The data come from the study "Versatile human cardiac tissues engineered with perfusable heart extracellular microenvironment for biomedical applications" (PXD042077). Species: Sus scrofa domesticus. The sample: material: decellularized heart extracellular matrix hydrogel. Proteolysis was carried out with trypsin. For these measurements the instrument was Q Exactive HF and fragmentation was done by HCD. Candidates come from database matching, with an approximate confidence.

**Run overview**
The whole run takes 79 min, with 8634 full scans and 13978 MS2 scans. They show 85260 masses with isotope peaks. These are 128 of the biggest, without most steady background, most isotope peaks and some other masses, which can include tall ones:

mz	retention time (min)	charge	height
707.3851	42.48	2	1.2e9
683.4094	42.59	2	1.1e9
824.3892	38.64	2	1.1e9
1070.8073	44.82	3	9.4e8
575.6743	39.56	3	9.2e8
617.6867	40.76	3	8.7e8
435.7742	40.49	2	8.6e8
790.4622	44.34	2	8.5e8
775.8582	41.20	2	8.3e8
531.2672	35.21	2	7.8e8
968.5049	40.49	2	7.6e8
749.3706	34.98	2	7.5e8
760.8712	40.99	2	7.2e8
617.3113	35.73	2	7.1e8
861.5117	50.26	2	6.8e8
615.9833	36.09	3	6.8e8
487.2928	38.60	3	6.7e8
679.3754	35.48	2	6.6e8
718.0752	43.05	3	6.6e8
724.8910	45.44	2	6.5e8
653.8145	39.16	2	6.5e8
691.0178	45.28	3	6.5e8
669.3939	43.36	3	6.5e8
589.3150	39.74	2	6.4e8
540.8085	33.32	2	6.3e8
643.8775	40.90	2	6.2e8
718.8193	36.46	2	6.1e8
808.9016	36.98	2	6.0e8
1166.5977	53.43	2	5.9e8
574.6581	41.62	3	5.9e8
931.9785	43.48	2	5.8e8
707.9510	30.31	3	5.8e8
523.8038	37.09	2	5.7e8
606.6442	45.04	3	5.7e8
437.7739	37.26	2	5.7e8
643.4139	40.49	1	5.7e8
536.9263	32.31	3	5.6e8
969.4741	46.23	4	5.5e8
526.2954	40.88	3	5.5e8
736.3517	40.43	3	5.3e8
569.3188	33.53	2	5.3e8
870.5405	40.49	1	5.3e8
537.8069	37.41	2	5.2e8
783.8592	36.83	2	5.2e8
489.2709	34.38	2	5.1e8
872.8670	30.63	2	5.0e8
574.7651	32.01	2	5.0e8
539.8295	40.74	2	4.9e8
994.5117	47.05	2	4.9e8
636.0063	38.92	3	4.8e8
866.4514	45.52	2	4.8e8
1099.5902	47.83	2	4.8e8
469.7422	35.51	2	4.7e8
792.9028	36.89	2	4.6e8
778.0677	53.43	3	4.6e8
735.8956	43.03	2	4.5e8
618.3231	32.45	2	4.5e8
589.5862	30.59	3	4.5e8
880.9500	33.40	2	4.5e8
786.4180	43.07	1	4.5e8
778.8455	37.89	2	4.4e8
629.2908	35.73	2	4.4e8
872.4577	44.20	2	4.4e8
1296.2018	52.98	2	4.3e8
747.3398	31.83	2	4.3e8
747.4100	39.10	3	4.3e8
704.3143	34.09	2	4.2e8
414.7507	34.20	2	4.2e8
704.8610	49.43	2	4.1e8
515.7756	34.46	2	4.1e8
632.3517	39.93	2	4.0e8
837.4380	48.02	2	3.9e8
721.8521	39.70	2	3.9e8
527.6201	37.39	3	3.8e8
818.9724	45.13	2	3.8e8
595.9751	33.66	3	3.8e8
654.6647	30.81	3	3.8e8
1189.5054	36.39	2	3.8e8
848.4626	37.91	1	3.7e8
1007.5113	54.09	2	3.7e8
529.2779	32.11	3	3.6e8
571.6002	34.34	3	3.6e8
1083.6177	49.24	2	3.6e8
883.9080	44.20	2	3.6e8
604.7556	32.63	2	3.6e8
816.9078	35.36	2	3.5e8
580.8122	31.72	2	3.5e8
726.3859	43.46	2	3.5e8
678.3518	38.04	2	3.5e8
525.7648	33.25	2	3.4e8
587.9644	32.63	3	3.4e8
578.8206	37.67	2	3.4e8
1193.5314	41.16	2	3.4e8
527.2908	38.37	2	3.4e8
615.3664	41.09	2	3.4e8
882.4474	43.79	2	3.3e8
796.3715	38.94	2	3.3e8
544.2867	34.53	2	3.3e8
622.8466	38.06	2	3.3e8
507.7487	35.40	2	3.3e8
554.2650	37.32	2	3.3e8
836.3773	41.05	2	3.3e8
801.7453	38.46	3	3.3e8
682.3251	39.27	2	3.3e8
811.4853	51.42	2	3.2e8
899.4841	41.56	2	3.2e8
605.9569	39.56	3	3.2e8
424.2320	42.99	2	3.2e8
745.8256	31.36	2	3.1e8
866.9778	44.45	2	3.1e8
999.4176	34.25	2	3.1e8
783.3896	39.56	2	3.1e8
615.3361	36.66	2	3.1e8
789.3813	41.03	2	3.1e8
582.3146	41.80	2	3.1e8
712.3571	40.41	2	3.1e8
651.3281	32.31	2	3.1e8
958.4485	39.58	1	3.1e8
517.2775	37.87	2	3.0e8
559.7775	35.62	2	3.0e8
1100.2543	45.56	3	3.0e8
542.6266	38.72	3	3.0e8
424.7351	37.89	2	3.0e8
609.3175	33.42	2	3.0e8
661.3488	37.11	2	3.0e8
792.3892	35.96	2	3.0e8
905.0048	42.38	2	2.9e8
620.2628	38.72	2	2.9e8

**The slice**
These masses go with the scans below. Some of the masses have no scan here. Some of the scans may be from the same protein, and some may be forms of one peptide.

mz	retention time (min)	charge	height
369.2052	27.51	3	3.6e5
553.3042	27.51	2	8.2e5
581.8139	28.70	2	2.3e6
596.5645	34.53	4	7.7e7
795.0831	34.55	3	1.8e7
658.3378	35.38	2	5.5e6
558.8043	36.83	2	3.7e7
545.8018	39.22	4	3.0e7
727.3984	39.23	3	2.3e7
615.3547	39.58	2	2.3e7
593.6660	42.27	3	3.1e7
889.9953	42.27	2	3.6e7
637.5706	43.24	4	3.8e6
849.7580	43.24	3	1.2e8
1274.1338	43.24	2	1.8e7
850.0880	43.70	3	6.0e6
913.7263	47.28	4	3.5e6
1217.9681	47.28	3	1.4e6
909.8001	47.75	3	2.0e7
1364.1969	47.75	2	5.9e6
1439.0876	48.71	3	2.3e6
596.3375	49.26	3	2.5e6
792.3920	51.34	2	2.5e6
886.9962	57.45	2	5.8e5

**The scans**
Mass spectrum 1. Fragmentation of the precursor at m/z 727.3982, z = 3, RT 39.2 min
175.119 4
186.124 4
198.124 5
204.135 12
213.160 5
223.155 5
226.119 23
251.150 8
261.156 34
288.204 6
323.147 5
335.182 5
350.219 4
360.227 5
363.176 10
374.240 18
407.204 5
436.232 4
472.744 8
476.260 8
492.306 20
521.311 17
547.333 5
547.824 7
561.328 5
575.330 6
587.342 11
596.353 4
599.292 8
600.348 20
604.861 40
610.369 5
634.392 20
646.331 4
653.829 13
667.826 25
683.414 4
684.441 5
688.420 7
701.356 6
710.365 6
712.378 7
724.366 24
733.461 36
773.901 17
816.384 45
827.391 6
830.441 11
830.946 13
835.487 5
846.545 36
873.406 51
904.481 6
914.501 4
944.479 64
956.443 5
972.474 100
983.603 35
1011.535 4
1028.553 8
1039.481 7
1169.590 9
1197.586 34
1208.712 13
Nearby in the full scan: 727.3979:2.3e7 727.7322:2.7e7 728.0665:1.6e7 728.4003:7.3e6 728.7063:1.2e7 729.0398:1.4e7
Suggested sequence: SAGSRIEDGVPQHLVLFLGGK (99%)
Fragment ions:
y_2-18: 186.124
internal PQ-28: 198.124
y_2: 204.135
internal LV: 213.160
internal HL-28: 223.155
internal PQ: 226.119
internal HL: 251.150
y_3: 261.156
internal HLV: 350.219
internal VLF: 360.227
internal PQH: 363.176
y_4: 374.240
internal PQHL: 476.260
y_9^2: 492.306
y_5: 521.311
y_10-17^2: 547.824
internal PQHLV: 575.330
y_11-17^2: 596.353
b_12^2: 599.292
y_11^2: 604.861
y_6: 634.392
b_13^2: 667.826
b_7: 701.356
b_14^2: 724.366
y_7: 733.461
b_15^2: 773.901
b_8: 816.384
b_16^2: 830.441
b_16^2 isotope: 830.946
y_8: 846.545
b_9: 873.406
a_10: 944.479
b_10: 972.474
y_9: 983.603
a_12: 1169.590
b_12: 1197.586
y_11: 1208.712

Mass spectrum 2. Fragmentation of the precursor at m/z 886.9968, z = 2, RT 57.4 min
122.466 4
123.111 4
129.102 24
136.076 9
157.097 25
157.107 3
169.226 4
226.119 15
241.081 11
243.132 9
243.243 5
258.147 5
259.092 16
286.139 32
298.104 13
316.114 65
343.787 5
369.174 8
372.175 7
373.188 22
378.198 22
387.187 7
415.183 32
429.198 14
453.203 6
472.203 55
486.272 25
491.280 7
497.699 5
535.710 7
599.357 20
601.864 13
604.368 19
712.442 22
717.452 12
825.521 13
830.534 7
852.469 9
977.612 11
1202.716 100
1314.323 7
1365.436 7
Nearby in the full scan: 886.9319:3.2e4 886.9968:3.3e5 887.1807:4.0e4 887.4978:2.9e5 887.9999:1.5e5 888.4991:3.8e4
Suggested sequence: (+43.01)-IEEGVPQFLILISSGK (90%)
Fragment ions:
a_1: 129.102
b_1: 157.097
internal PQ: 226.119
internal EE-18: 241.081
a_2: 258.147
internal EE: 259.092
b_2: 286.139
internal EEG-18: 298.104
internal EEG: 316.114
internal PQF: 373.188
y_4: 378.198
a_3: 387.187
b_3: 415.183
b_4: 472.203
internal PQFL: 486.272
y_5: 491.280
internal PQFLI: 599.357
y_11^2: 601.864
y_6: 604.368
internal PQFLIL: 712.442
y_7: 717.452
y_8: 830.534
y_9: 977.612
y_11: 1202.716

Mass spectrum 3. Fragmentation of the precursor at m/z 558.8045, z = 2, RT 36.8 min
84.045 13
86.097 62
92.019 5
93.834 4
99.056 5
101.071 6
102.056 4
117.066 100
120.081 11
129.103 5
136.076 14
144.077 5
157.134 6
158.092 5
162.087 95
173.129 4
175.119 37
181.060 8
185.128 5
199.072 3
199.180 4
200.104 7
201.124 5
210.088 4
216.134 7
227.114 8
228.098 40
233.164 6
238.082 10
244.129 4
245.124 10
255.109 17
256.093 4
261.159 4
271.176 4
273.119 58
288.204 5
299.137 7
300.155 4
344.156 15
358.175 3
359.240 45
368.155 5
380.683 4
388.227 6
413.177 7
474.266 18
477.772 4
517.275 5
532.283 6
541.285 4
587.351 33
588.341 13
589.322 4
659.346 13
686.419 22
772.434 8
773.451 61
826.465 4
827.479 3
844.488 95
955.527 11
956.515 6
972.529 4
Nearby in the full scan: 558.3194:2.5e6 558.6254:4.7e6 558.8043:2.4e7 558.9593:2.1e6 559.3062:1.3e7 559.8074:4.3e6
Suggested sequence: (+57.02)-SQASVLDAIR (70%); alternatively something unlisted (30%)
Fragment ions:
imm. Q-17: 84.045
imm. L/I: 86.097
imm. Q: 101.071
a_1: 117.066
internal AI-28: 157.134
y_1-17: 158.092
y_1: 175.119
internal AI: 185.128
internal QA: 200.104
a_2: 245.124
b_2-18: 255.109
b_2-17: 256.093
y_2-17: 271.176
b_2: 273.119
y_2: 288.204
internal LDA: 300.155
b_3: 344.156
y_3: 359.240
b_4-18: 413.177
y_4: 474.266
y_9-18^2: 477.772
y_5: 587.351
y_6: 686.419
y_7: 773.451
y_8: 844.488
y_9-17: 955.527

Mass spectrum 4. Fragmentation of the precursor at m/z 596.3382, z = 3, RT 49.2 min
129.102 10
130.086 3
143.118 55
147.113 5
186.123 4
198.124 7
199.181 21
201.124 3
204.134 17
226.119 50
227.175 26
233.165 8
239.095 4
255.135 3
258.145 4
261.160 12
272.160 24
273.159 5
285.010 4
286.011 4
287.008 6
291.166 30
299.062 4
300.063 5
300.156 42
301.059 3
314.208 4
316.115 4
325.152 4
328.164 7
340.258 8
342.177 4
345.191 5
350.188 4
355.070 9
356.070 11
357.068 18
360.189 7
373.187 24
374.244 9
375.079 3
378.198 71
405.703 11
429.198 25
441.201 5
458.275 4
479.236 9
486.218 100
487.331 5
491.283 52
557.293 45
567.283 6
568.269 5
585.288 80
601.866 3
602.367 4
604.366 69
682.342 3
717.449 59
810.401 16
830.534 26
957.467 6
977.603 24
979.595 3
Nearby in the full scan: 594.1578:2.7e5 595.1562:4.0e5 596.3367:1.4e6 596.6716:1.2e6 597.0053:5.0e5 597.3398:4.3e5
Against scan 2, the neutral mass is about 14.01 Da heavier. The peaks in common include that scan's y_4, y_5, y_6, y_7, y_8, y_9 and y_11^2. Moved by the same mass: scan 2's b_2 to 300.156, b_3 to 429.198, b_4 to 486.218.
Suggested sequence: (+57.02)-IEEGVPQFLILISSGK (75%); alternatively something unlisted (25%)
Fragment ions:
y_1-18: 129.102
y_1-17: 130.086
a_1: 143.118
y_1: 147.113
y_2-18: 186.123
internal PQ-28: 198.124
internal LI-28: 199.181
internal IS: 201.124
y_2: 204.134
internal PQ: 226.119
internal LI: 227.175
internal FL-28: 233.165
internal FL: 261.160
a_2: 272.160
y_3-18: 273.159
y_3: 291.166
b_2: 300.156
internal LIS: 314.208
internal EEG: 316.115
internal LIL: 340.258
y_4-18: 360.189
internal PQF: 373.187
internal FLI: 374.244
y_4: 378.198
b_3: 429.198
b_4: 486.218
internal FLIL: 487.331
y_5: 491.283
a_5: 557.293
b_5-18: 567.283
b_5: 585.288
y_11^2: 601.866
y_11^2 isotope: 602.367
y_6: 604.366
b_6: 682.342
y_7: 717.449
b_7: 810.401
y_8: 830.534
b_8: 957.467
y_9: 977.603

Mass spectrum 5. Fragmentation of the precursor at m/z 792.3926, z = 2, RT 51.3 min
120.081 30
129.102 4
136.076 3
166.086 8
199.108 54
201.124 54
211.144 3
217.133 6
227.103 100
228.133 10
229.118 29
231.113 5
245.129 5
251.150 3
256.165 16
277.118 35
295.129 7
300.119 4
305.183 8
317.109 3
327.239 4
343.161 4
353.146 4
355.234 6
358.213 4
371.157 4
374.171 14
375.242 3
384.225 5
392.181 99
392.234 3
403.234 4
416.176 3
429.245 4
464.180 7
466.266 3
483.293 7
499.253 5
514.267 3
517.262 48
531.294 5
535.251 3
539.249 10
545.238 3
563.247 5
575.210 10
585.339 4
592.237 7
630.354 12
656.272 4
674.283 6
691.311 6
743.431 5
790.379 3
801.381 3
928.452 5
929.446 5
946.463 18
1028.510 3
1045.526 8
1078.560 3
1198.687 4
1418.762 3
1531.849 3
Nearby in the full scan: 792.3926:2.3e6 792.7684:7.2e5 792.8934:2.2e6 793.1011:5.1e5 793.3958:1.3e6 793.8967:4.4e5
Suggested sequence: VGVVQFSNDVFPEF (99%)
Fragment ions:
imm. F: 120.081
a_2: 129.102
y_1: 166.086
b_3: 256.165
y_2-18: 277.118
y_2: 295.129
internal SND: 317.109
a_4: 327.239
b_4: 355.234
y_3-18: 374.171
internal GVVQ: 384.225
y_3: 392.181
internal SNDV: 416.176
internal FSND: 464.180
b_5-17: 466.266
b_5: 483.293
y_4: 539.249
b_9-18: 928.452
b_9: 946.463
b_10-17: 1028.510
b_10: 1045.526

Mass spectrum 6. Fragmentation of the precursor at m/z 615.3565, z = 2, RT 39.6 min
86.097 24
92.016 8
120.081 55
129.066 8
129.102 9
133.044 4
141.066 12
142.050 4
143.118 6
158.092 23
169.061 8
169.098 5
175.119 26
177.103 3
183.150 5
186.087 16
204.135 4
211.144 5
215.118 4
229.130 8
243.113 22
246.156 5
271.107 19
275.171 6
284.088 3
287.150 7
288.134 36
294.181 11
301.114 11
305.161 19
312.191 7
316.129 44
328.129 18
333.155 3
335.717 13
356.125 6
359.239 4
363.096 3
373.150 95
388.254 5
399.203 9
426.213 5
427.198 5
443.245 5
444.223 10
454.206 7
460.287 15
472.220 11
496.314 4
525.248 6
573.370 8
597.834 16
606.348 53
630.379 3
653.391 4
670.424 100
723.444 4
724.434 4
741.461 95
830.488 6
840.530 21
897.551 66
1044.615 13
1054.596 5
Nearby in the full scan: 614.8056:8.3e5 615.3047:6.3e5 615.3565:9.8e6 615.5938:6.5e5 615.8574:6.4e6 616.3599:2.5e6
Suggested sequence: (+57.02)-QFGVAPLTIAR (55%); alternatively something unlisted (45%)
Fragment ions:
imm. L/I: 86.097
imm. F: 120.081
a_1: 158.092
internal AP: 169.098
y_1: 175.119
internal PL-28: 183.150
b_1: 186.087
internal PL: 211.144
y_2-17: 229.130
y_2: 246.156
internal PLT-18: 294.181
a_2: 305.161
internal PLT: 312.191
b_2-17: 316.129
b_2: 333.155
y_6^2: 335.717
y_3: 359.239
b_3-17: 373.150
y_4: 460.287
b_4-17: 472.220
internal PLTIA: 496.314
y_5: 573.370
parent-18^2: 606.348
y_6: 670.424
y_7-18: 723.444
y_7-17: 724.434
y_7: 741.461
y_8: 840.530
y_9: 897.551
y_10: 1044.615

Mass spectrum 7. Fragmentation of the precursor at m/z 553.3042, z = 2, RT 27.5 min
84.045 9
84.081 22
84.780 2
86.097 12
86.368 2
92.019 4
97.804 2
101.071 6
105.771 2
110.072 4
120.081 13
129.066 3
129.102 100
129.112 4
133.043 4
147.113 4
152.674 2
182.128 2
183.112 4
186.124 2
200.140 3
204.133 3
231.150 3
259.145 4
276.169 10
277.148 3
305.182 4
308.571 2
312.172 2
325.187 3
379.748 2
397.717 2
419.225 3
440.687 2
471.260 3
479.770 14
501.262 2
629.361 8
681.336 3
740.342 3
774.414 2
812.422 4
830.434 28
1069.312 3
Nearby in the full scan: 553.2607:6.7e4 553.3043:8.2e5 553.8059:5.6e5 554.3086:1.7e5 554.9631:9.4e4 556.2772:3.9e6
Suggested sequence: FKGGSPLNTGK (99%)
Fragment ions:
imm. K-17: 84.081
imm. L/I: 86.097
imm. F: 120.081
y_1-18: 129.102
y_1: 147.113
y_2-18: 186.124
y_2: 204.133
b_2-17: 259.145
b_2: 276.169
y_3: 305.182
internal PLN: 325.187
y_4: 419.225
y_10-17^2: 471.260
y_10^2: 479.770
y_6: 629.361
y_9-18: 812.422
y_9: 830.434

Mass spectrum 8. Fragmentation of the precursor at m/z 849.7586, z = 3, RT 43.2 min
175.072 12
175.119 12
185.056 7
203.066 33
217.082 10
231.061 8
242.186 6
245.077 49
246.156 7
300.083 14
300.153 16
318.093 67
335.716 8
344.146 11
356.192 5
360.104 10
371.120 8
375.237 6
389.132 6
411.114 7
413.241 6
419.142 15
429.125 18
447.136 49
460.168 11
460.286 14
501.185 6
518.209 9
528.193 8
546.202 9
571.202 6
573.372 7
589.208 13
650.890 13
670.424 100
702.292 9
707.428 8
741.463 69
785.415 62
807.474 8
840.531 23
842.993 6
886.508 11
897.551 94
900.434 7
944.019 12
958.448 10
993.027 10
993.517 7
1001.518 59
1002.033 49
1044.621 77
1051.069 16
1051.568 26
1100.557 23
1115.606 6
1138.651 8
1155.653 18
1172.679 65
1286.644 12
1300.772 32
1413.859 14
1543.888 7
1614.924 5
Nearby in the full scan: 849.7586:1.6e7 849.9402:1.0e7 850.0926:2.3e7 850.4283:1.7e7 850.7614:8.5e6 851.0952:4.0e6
Suggested sequence: SDDEVDDSAAELKQFGVAPLTIAR (99%)
Fragment ions:
a_2: 175.072
y_1: 175.119
b_2-18: 185.056
b_2: 203.066
internal DE-28: 217.082
internal DD: 231.061
internal LK: 242.186
internal DE: 245.077
y_2: 246.156
b_3-18: 300.083
b_3: 318.093
y_6^2: 335.716
internal DEV: 344.146
internal DDE: 360.104
internal DDSA: 389.132
a_4: 419.142
b_4-18: 429.125
b_4: 447.136
y_4: 460.286
a_5: 518.209
b_5-18: 528.193
b_5: 546.202
y_5: 573.372
y_12^2: 650.890
y_6: 670.424
y_13^2: 707.428
y_7: 741.463
y_15^2: 807.474
y_8: 840.531
y_16^2: 842.993
y_17^2: 886.508
y_9: 897.551
y_18^2: 944.019
y_19-17^2: 993.027
y_10: 1044.621
y_20^2: 1051.069
y_20^2 isotope: 1051.568
y_11-17: 1155.653
y_11: 1172.679
y_12: 1300.772
y_13: 1413.859
Probable co-eluting peptide: LGELWVTDPTPDSLR (2+), giving b_3 300.153, y_3 375.237, b_4 413.241, y_7 785.415, y_10 1100.557, y_11 1286.644

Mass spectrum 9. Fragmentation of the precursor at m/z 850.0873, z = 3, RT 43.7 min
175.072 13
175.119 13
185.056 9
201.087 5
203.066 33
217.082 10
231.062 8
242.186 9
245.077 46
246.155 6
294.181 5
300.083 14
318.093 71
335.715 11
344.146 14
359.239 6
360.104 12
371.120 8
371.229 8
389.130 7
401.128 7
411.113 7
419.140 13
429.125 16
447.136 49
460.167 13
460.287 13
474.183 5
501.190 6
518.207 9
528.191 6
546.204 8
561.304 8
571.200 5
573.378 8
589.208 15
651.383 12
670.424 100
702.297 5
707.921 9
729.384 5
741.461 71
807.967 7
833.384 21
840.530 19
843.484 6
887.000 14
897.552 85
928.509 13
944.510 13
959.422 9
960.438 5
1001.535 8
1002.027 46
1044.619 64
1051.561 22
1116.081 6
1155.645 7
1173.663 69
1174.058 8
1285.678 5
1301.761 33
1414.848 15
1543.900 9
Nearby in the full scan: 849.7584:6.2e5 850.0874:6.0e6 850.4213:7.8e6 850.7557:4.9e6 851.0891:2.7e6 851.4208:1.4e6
Compared with scan 8, the neutral mass is about 0.99 Da heavier. The peaks in common include scan 8's y_2, y_4, y_6, y_6^2, y_7, y_8, y_9 and y_10. Moved by the same mass, divided by the ion's charge: that scan's y_11 to 1173.663, y_12 to 1301.761, y_12^2 to 651.383, y_13 to 1414.848, y_13^2 to 707.921.
Suggested sequence: SDDEVDDSAAELKQ(+0.98)FGVAPLTIAR (99%)
Fragment ions:
a_2: 175.072
y_1: 175.119
b_2-18: 185.056
internal AE: 201.087
b_2: 203.066
internal DE-28: 217.082
internal DD: 231.062
internal LK: 242.186
internal DE: 245.077
y_2: 246.155
b_3-18: 300.083
b_3: 318.093
y_6^2: 335.715
internal DEV: 344.146
y_3: 359.239
internal DDE: 360.104
internal ELK: 371.229
internal DDSA: 389.130
a_4: 419.140
b_4-18: 429.125
b_4: 447.136
y_4: 460.287
a_5: 518.207
b_5-18: 528.191
b_5: 546.204
y_12^2: 651.383
y_6: 670.424
y_13^2: 707.921
y_7: 741.461
y_15^2: 807.967
y_8: 840.530
y_16^2: 843.484
y_17^2: 887.000
y_9: 897.552
y_18^2: 944.510
y_19^2: 1002.027
y_10: 1044.619
y_20^2: 1051.561
y_21^2: 1116.081
y_11-18: 1155.645
y_11: 1173.663
y_12: 1301.761
y_13: 1414.848

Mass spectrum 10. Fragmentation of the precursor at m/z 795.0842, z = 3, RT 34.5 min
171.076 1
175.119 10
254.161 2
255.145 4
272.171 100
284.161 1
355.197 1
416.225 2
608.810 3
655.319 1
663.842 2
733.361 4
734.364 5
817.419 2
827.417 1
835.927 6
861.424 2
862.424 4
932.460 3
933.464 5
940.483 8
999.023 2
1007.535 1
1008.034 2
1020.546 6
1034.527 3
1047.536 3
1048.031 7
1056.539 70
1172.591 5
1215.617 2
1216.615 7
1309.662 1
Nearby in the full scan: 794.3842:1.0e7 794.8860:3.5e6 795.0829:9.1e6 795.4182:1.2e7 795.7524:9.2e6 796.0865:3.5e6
Suggested sequence: LGVGDRNIDRTELQTITNDPR (90%)
Fragment ions:
y_1: 175.119
y_2-18: 254.161
y_2-17: 255.145
y_2: 272.171
b_12^2: 663.842
b_9: 940.483
b_18^2: 999.023
b_19-18^2: 1047.536
b_19-17^2: 1048.031
b_19^2: 1056.539

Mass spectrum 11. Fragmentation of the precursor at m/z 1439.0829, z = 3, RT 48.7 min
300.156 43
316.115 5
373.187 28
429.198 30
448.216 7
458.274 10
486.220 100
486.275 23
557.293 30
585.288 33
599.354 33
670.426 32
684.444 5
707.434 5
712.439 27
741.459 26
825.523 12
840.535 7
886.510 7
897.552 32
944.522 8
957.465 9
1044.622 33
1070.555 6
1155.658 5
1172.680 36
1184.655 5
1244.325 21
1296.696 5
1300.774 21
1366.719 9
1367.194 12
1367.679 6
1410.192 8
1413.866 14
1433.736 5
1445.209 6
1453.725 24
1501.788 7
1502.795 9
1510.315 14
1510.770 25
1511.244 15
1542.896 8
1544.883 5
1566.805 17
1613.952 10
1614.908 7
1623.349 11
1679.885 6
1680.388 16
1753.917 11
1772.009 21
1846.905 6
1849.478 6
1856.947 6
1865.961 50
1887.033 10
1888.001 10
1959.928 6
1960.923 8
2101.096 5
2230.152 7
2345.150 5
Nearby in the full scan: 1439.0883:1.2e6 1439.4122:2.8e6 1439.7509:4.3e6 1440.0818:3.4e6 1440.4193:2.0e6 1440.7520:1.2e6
Relative to scan 8, the neutral mass is about 1767.97 Da heavier. Shared peaks include scan 8's y_8, y_9, y_10, y_11, y_12, y_13, y_13^2 and y_17^2.
Suggested sequence: (+57.02)-IEEGVPQFLILISSGKSDDEVDDSAAELKQFGVAPLTIAR (75%); alternatively something unlisted (25%)
Fragment ions:
b_2: 300.156
internal EEG: 316.115
internal PQF: 373.187
b_3: 429.198
b_4: 486.220
internal PQFL: 486.275
a_5: 557.293
b_5: 585.288
internal PQFLI: 599.354
y_6: 670.426
y_13^2: 707.434
internal PQFLIL: 712.439
y_7: 741.459
y_8: 840.535
y_17^2: 886.510
y_9: 897.552
b_8: 957.465
y_10: 1044.622
b_9: 1070.555
y_11-17: 1155.658
y_11: 1172.680
y_12: 1300.774
y_27^2: 1410.192
y_13: 1413.866
y_28-17^2: 1445.209
y_28^2: 1453.725
y_14: 1542.896
y_30^2: 1566.805
y_15: 1613.952
y_31^2: 1623.349
y_32^2: 1679.885
y_32^2 isotope: 1680.388
y_17: 1772.009
y_35-18^2: 1856.947
y_35^2: 1865.961
y_18: 1887.033
y_21: 2230.152

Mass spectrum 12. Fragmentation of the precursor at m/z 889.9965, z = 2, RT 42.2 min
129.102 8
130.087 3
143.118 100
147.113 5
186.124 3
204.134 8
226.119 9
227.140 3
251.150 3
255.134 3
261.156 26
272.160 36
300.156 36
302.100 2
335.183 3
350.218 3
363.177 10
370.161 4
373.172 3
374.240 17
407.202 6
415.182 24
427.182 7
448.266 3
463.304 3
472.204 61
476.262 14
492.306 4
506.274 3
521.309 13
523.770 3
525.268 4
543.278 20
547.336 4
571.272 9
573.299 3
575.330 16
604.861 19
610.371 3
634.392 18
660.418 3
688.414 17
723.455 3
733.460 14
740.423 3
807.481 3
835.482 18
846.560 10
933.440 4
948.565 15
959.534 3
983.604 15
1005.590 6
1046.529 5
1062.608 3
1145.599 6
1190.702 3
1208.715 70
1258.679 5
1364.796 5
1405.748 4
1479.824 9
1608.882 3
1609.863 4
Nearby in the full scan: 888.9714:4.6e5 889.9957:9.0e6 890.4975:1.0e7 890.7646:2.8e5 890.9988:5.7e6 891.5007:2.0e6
Against scan 1, this peptide measures about 401.19 Da lighter. The peaks in common include scan 1's y_4, y_5, y_6, y_7, y_9, y_9^2, y_11 and y_11^2. Shifted by that mass, divided by the ion's charge: that scan's b_7 to 300.156 (b_2 here), b_8 to 415.182 (b_3 here), b_9 to 472.204 (b_4 here), b_10 to 571.272 (b_5 here), b_14^2 to 523.770 (b_9^2 here).
Suggested sequence: (+57.02)-IEDGVPQHLVLFLGGK (85%); alternatively something unlisted (15%)
Fragment ions:
y_1-18: 129.102
y_1-17: 130.087
a_1: 143.118
y_1: 147.113
y_2-18: 186.124
y_2: 204.134
internal PQ: 226.119
internal HL: 251.150
y_3: 261.156
a_2: 272.160
b_2: 300.156
internal EDG: 302.100
internal HLV: 350.218
internal PQH: 363.177
y_4: 374.240
b_3: 415.182
internal HLVL: 463.304
b_4: 472.204
internal PQHL: 476.262
y_9^2: 492.306
y_5: 521.309
b_9^2: 523.770
a_5: 543.278
b_5: 571.272
b_10^2: 573.299
internal PQHLV: 575.330
y_11^2: 604.861
y_6: 634.392
internal PQHLVL: 688.414
y_7: 733.460
y_14^2: 740.423
b_8: 933.440
y_9: 983.604
b_9: 1046.529
b_10: 1145.599
y_11: 1208.715
b_11: 1258.679
y_13: 1364.796
b_12: 1405.748
y_14: 1479.824
y_15: 1608.882

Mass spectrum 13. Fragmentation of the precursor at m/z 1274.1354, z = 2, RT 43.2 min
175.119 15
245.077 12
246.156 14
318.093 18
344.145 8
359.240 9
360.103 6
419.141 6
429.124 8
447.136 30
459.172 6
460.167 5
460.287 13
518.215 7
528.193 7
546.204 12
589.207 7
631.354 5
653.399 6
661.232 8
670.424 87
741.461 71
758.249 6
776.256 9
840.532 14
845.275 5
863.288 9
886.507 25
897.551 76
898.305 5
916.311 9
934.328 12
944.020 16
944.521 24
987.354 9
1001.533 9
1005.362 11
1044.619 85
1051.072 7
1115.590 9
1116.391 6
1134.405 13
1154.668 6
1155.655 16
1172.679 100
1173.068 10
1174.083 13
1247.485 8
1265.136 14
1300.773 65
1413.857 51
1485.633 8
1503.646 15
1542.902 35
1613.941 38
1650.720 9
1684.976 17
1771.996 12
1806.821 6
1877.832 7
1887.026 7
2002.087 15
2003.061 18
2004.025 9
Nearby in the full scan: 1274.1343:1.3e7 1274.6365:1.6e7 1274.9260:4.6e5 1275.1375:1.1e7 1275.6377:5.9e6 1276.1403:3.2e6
Same neutral mass as scan 8, at another charge and at about the same time. Recurring here: scan 8's y_9, y_10, y_11, y_12, y_13, y_17^2, y_18^2 and y_20^2.
Suggested sequence: SDDEVDDSAAELKQFGVAPLTIAR (99%)
Fragment ions:
y_1: 175.119
internal DE: 245.077
y_2: 246.156
b_3: 318.093
internal DEV: 344.145
y_3: 359.240
internal DDE: 360.103
a_4: 419.141
b_4-18: 429.124
b_4: 447.136
internal DDEV: 459.172
y_4: 460.287
b_5-18: 528.193
b_5: 546.204
y_6-17: 653.399
b_6: 661.232
y_6: 670.424
y_7: 741.461
b_7-18: 758.249
b_7: 776.256
y_8: 840.532
b_8-18: 845.275
b_8: 863.288
y_17^2: 886.507
y_9: 897.551
b_9-18: 916.311
b_9: 934.328
y_18^2: 944.020
y_18^2 isotope: 944.521
b_10-18: 987.354
y_19^2: 1001.533
b_10: 1005.362
y_10: 1044.619
y_20^2: 1051.072
y_21^2: 1115.590
b_11-18: 1116.391
b_11: 1134.405
y_11-18: 1154.668
y_11-17: 1155.655
y_11: 1172.679
b_12: 1247.485
parent-18^2: 1265.136
y_12: 1300.773
y_13: 1413.857
b_14-18: 1485.633
b_14: 1503.646
y_14: 1542.902
y_15: 1613.941
b_15: 1650.720
y_16: 1684.976
y_17: 1771.996
b_18: 1877.832
y_18: 1887.026

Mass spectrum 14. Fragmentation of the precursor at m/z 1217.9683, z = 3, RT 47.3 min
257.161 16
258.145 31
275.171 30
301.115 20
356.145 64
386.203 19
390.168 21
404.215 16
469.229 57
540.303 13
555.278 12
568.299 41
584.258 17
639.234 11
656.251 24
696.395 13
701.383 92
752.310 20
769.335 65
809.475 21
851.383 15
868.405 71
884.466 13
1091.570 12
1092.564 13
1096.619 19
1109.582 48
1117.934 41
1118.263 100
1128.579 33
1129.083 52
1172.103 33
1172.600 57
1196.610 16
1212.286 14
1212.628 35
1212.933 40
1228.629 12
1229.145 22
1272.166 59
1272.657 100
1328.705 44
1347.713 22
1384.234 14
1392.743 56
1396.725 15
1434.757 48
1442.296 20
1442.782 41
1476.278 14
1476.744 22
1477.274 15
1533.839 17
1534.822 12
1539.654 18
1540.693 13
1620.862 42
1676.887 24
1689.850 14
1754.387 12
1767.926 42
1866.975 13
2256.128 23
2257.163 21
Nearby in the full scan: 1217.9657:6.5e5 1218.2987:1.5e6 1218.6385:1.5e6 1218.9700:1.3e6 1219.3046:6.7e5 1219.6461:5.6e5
Suggested sequence: NADPEELVKISLSPEYVFSVSTFRELPSLEQK (99%)
Fragment ions:
y_2-18: 257.161
y_2-17: 258.145
y_2: 275.171
b_3: 301.115
internal PEE: 356.145
y_3-18: 386.203
internal PEY: 390.168
y_3: 404.215
internal PEEL: 469.229
internal PSLEQ: 555.278
internal PEELV: 568.299
b_6-17: 639.234
b_6: 656.251
internal PEELVK: 696.395
y_6: 701.383
b_7-17: 752.310
b_7: 769.335
b_8-17: 851.383
b_8: 868.405
y_15^2: 884.466
b_10-18: 1091.570
b_10-17: 1092.564
b_10: 1109.582
y_29^3: 1117.934
y_29^3 isotope: 1118.263
y_19^2: 1128.579
y_19^2 isotope: 1129.083
y_20^2: 1172.103
y_20^2 isotope: 1172.600
b_11: 1196.610
parent-17^3: 1212.286
parent-17^3 isotope: 1212.628
y_21^2: 1228.629
y_22^2: 1272.166
y_23^2: 1328.705
y_11: 1347.713
y_24-17^2: 1384.234
y_24^2: 1392.743
b_13: 1396.725
y_12: 1434.757
y_25^2: 1442.296
b_26^2: 1476.278
b_14-17: 1476.744
y_13: 1533.839
y_14: 1620.862
y_15: 1767.926
y_16: 1866.975
y_19: 2256.128

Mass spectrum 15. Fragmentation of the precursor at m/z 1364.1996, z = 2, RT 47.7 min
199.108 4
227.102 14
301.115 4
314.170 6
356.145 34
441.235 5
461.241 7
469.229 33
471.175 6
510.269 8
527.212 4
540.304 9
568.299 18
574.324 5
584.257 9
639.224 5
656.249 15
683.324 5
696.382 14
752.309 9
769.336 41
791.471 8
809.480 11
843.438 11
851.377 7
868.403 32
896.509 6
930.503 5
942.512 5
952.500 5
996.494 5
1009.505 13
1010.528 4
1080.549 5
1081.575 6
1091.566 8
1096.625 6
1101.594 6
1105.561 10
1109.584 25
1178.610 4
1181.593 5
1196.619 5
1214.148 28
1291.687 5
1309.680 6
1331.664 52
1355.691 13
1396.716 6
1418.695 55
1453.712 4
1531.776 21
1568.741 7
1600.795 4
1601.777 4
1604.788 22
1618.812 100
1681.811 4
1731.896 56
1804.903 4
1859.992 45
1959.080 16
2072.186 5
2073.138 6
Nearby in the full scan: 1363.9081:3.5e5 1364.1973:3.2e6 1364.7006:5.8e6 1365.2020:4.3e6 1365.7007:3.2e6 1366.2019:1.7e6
Compared with scan 14, this peptide measures about 924.50 Da lighter. Shared peaks include that scan's b_3, b_6, b_7, b_8, b_10, b_11 and b_13. Moved by the same mass, divided by the ion's charge: that scan's y_12 to 510.269 (y_4 here), y_15 to 843.438 (y_7 here), y_24^2 to 930.503 (y_16^2 here).
Suggested sequence: NADPEELVKISLSPEYVFSVSTFR (99%)
Fragment ions:
internal PE-28: 199.108
internal PE: 227.102
b_3: 301.115
internal PEE: 356.145
internal PEEL: 469.229
internal DPEE: 471.175
y_4: 510.269
b_5: 527.212
internal PEELV: 568.299
b_6-17: 639.224
b_6: 656.249
b_7-17: 752.309
b_7: 769.336
y_7: 843.438
b_8-17: 851.377
b_8: 868.403
y_16^2: 930.503
y_8: 942.512
b_9: 996.494
b_10-18: 1091.566
y_9: 1105.561
b_10: 1109.584
b_11-18: 1178.610
b_11: 1196.619
y_21^2: 1214.148
b_12-18: 1291.687
b_12: 1309.680
y_11: 1331.664
parent-17^2: 1355.691
b_13: 1396.716
y_12: 1418.695
y_13: 1531.776
y_14-18: 1600.795
y_14-17: 1601.777
y_14: 1618.812
y_15: 1731.896
y_16: 1859.992
y_17: 1959.080

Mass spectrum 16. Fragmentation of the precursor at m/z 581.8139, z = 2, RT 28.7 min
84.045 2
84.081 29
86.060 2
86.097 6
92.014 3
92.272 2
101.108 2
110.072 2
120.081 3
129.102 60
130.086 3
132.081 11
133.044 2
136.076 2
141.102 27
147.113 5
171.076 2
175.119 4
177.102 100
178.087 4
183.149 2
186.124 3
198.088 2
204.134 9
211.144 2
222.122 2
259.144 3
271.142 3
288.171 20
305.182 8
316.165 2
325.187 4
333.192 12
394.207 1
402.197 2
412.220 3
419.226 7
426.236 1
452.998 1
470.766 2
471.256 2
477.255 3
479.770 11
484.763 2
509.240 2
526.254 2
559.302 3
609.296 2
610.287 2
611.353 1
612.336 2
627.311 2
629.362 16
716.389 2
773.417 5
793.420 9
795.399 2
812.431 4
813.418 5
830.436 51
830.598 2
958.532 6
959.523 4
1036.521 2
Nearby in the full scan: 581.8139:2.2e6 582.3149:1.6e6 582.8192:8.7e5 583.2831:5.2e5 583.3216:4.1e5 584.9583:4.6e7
Compared with scan 7, this peptide measures about 57.02 Da heavier. Recurring here: that scan's y_1, y_2, y_3, y_4, y_6, y_9 and y_10^2. Moved by the same mass: that scan's b_2 to 333.192.
Suggested sequence: (+57.02)-FKGGSPLNTGK (85%); alternatively something unlisted (15%)
Fragment ions:
imm. K-17: 84.081
imm. L/I: 86.097
imm. K: 101.108
imm. F: 120.081
y_1-18: 129.102
y_1-17: 130.086
y_1: 147.113
a_1: 177.102
internal PL-28: 183.149
y_2-18: 186.124
y_2: 204.134
internal PL: 211.144
y_3: 305.182
b_6^2: 316.165
internal PLN: 325.187
b_2: 333.192
y_4-17: 402.197
internal SPLN: 412.220
y_4: 419.226
internal PLNT: 426.236
y_10-18^2: 470.766
y_10-17^2: 471.256
y_10^2: 479.770
y_6-18: 611.353
y_6-17: 612.336
y_6: 629.362
y_7: 716.389
y_8: 773.417
y_9-18: 812.431
y_9-17: 813.418
y_9: 830.436
y_10: 958.532

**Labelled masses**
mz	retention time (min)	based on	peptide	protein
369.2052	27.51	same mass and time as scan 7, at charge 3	FKGGSPLNTGK	COL6A3
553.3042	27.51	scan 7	FKGGSPLNTGK	COL6A3
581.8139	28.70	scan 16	(+57.02)-FKGGSPLNTGK	COL6A3
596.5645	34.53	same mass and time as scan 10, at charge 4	LGVGDRNIDRTELQTITNDPR	COL6A3
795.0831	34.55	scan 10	LGVGDRNIDRTELQTITNDPR	COL6A3
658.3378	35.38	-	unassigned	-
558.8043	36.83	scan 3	(+57.02)-SQASVLDAIR (uncertain)	COL6A3, if the peptide is right
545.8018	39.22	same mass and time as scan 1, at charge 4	SAGSRIEDGVPQHLVLFLGGK	COL6A3
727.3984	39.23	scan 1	SAGSRIEDGVPQHLVLFLGGK	COL6A3
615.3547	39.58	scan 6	(+57.02)-QFGVAPLTIAR (uncertain)	COL6A3, if the peptide is right
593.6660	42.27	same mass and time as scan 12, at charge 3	(+57.02)-IEDGVPQHLVLFLGGK	COL6A3
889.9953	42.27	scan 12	(+57.02)-IEDGVPQHLVLFLGGK	COL6A3
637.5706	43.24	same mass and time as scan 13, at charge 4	SDDEVDDSAAELKQFGVAPLTIAR	COL6A3
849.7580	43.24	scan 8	SDDEVDDSAAELKQFGVAPLTIAR	COL6A3
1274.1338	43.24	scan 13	SDDEVDDSAAELKQFGVAPLTIAR	COL6A3
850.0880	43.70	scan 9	SDDEVDDSAAELKQ(+0.98)FGVAPLTIAR	COL6A3
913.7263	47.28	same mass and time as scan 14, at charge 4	NADPEELVKISLSPEYVFSVSTFRELPSLEQK	COL6A3
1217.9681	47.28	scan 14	NADPEELVKISLSPEYVFSVSTFRELPSLEQK	COL6A3
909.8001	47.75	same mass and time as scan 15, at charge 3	NADPEELVKISLSPEYVFSVSTFR	COL6A3
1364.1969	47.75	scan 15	NADPEELVKISLSPEYVFSVSTFR	COL6A3
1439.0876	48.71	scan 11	(+57.02)-IEEGVPQFLILISSGKSDDEVDDSAAELKQFGVAPLTIAR (uncertain)	COL6A3, if the peptide is right
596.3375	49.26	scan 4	(+57.02)-IEEGVPQFLILISSGK (uncertain)	COL6A3, if the peptide is right
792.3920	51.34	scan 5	VGVVQFSNDVFPEF	COL6A3
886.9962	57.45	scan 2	(+43.01)-IEEGVPQFLILISSGK	COL6A3

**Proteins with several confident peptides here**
- Scans 1, 2, 5, 7, 8, 9, 10, 12, 13, 14, 15 and 16: 9 peptides of Collagen alpha-3(VI) chain (COL6A3, A0A8D0XST9). These scans cover residues 1331-1402, 1474-1487, 1507-1517, 1530-1550 and 1570-1590 of its 3191 residues. Scans 3, 4, 6 and 11 may belong here too.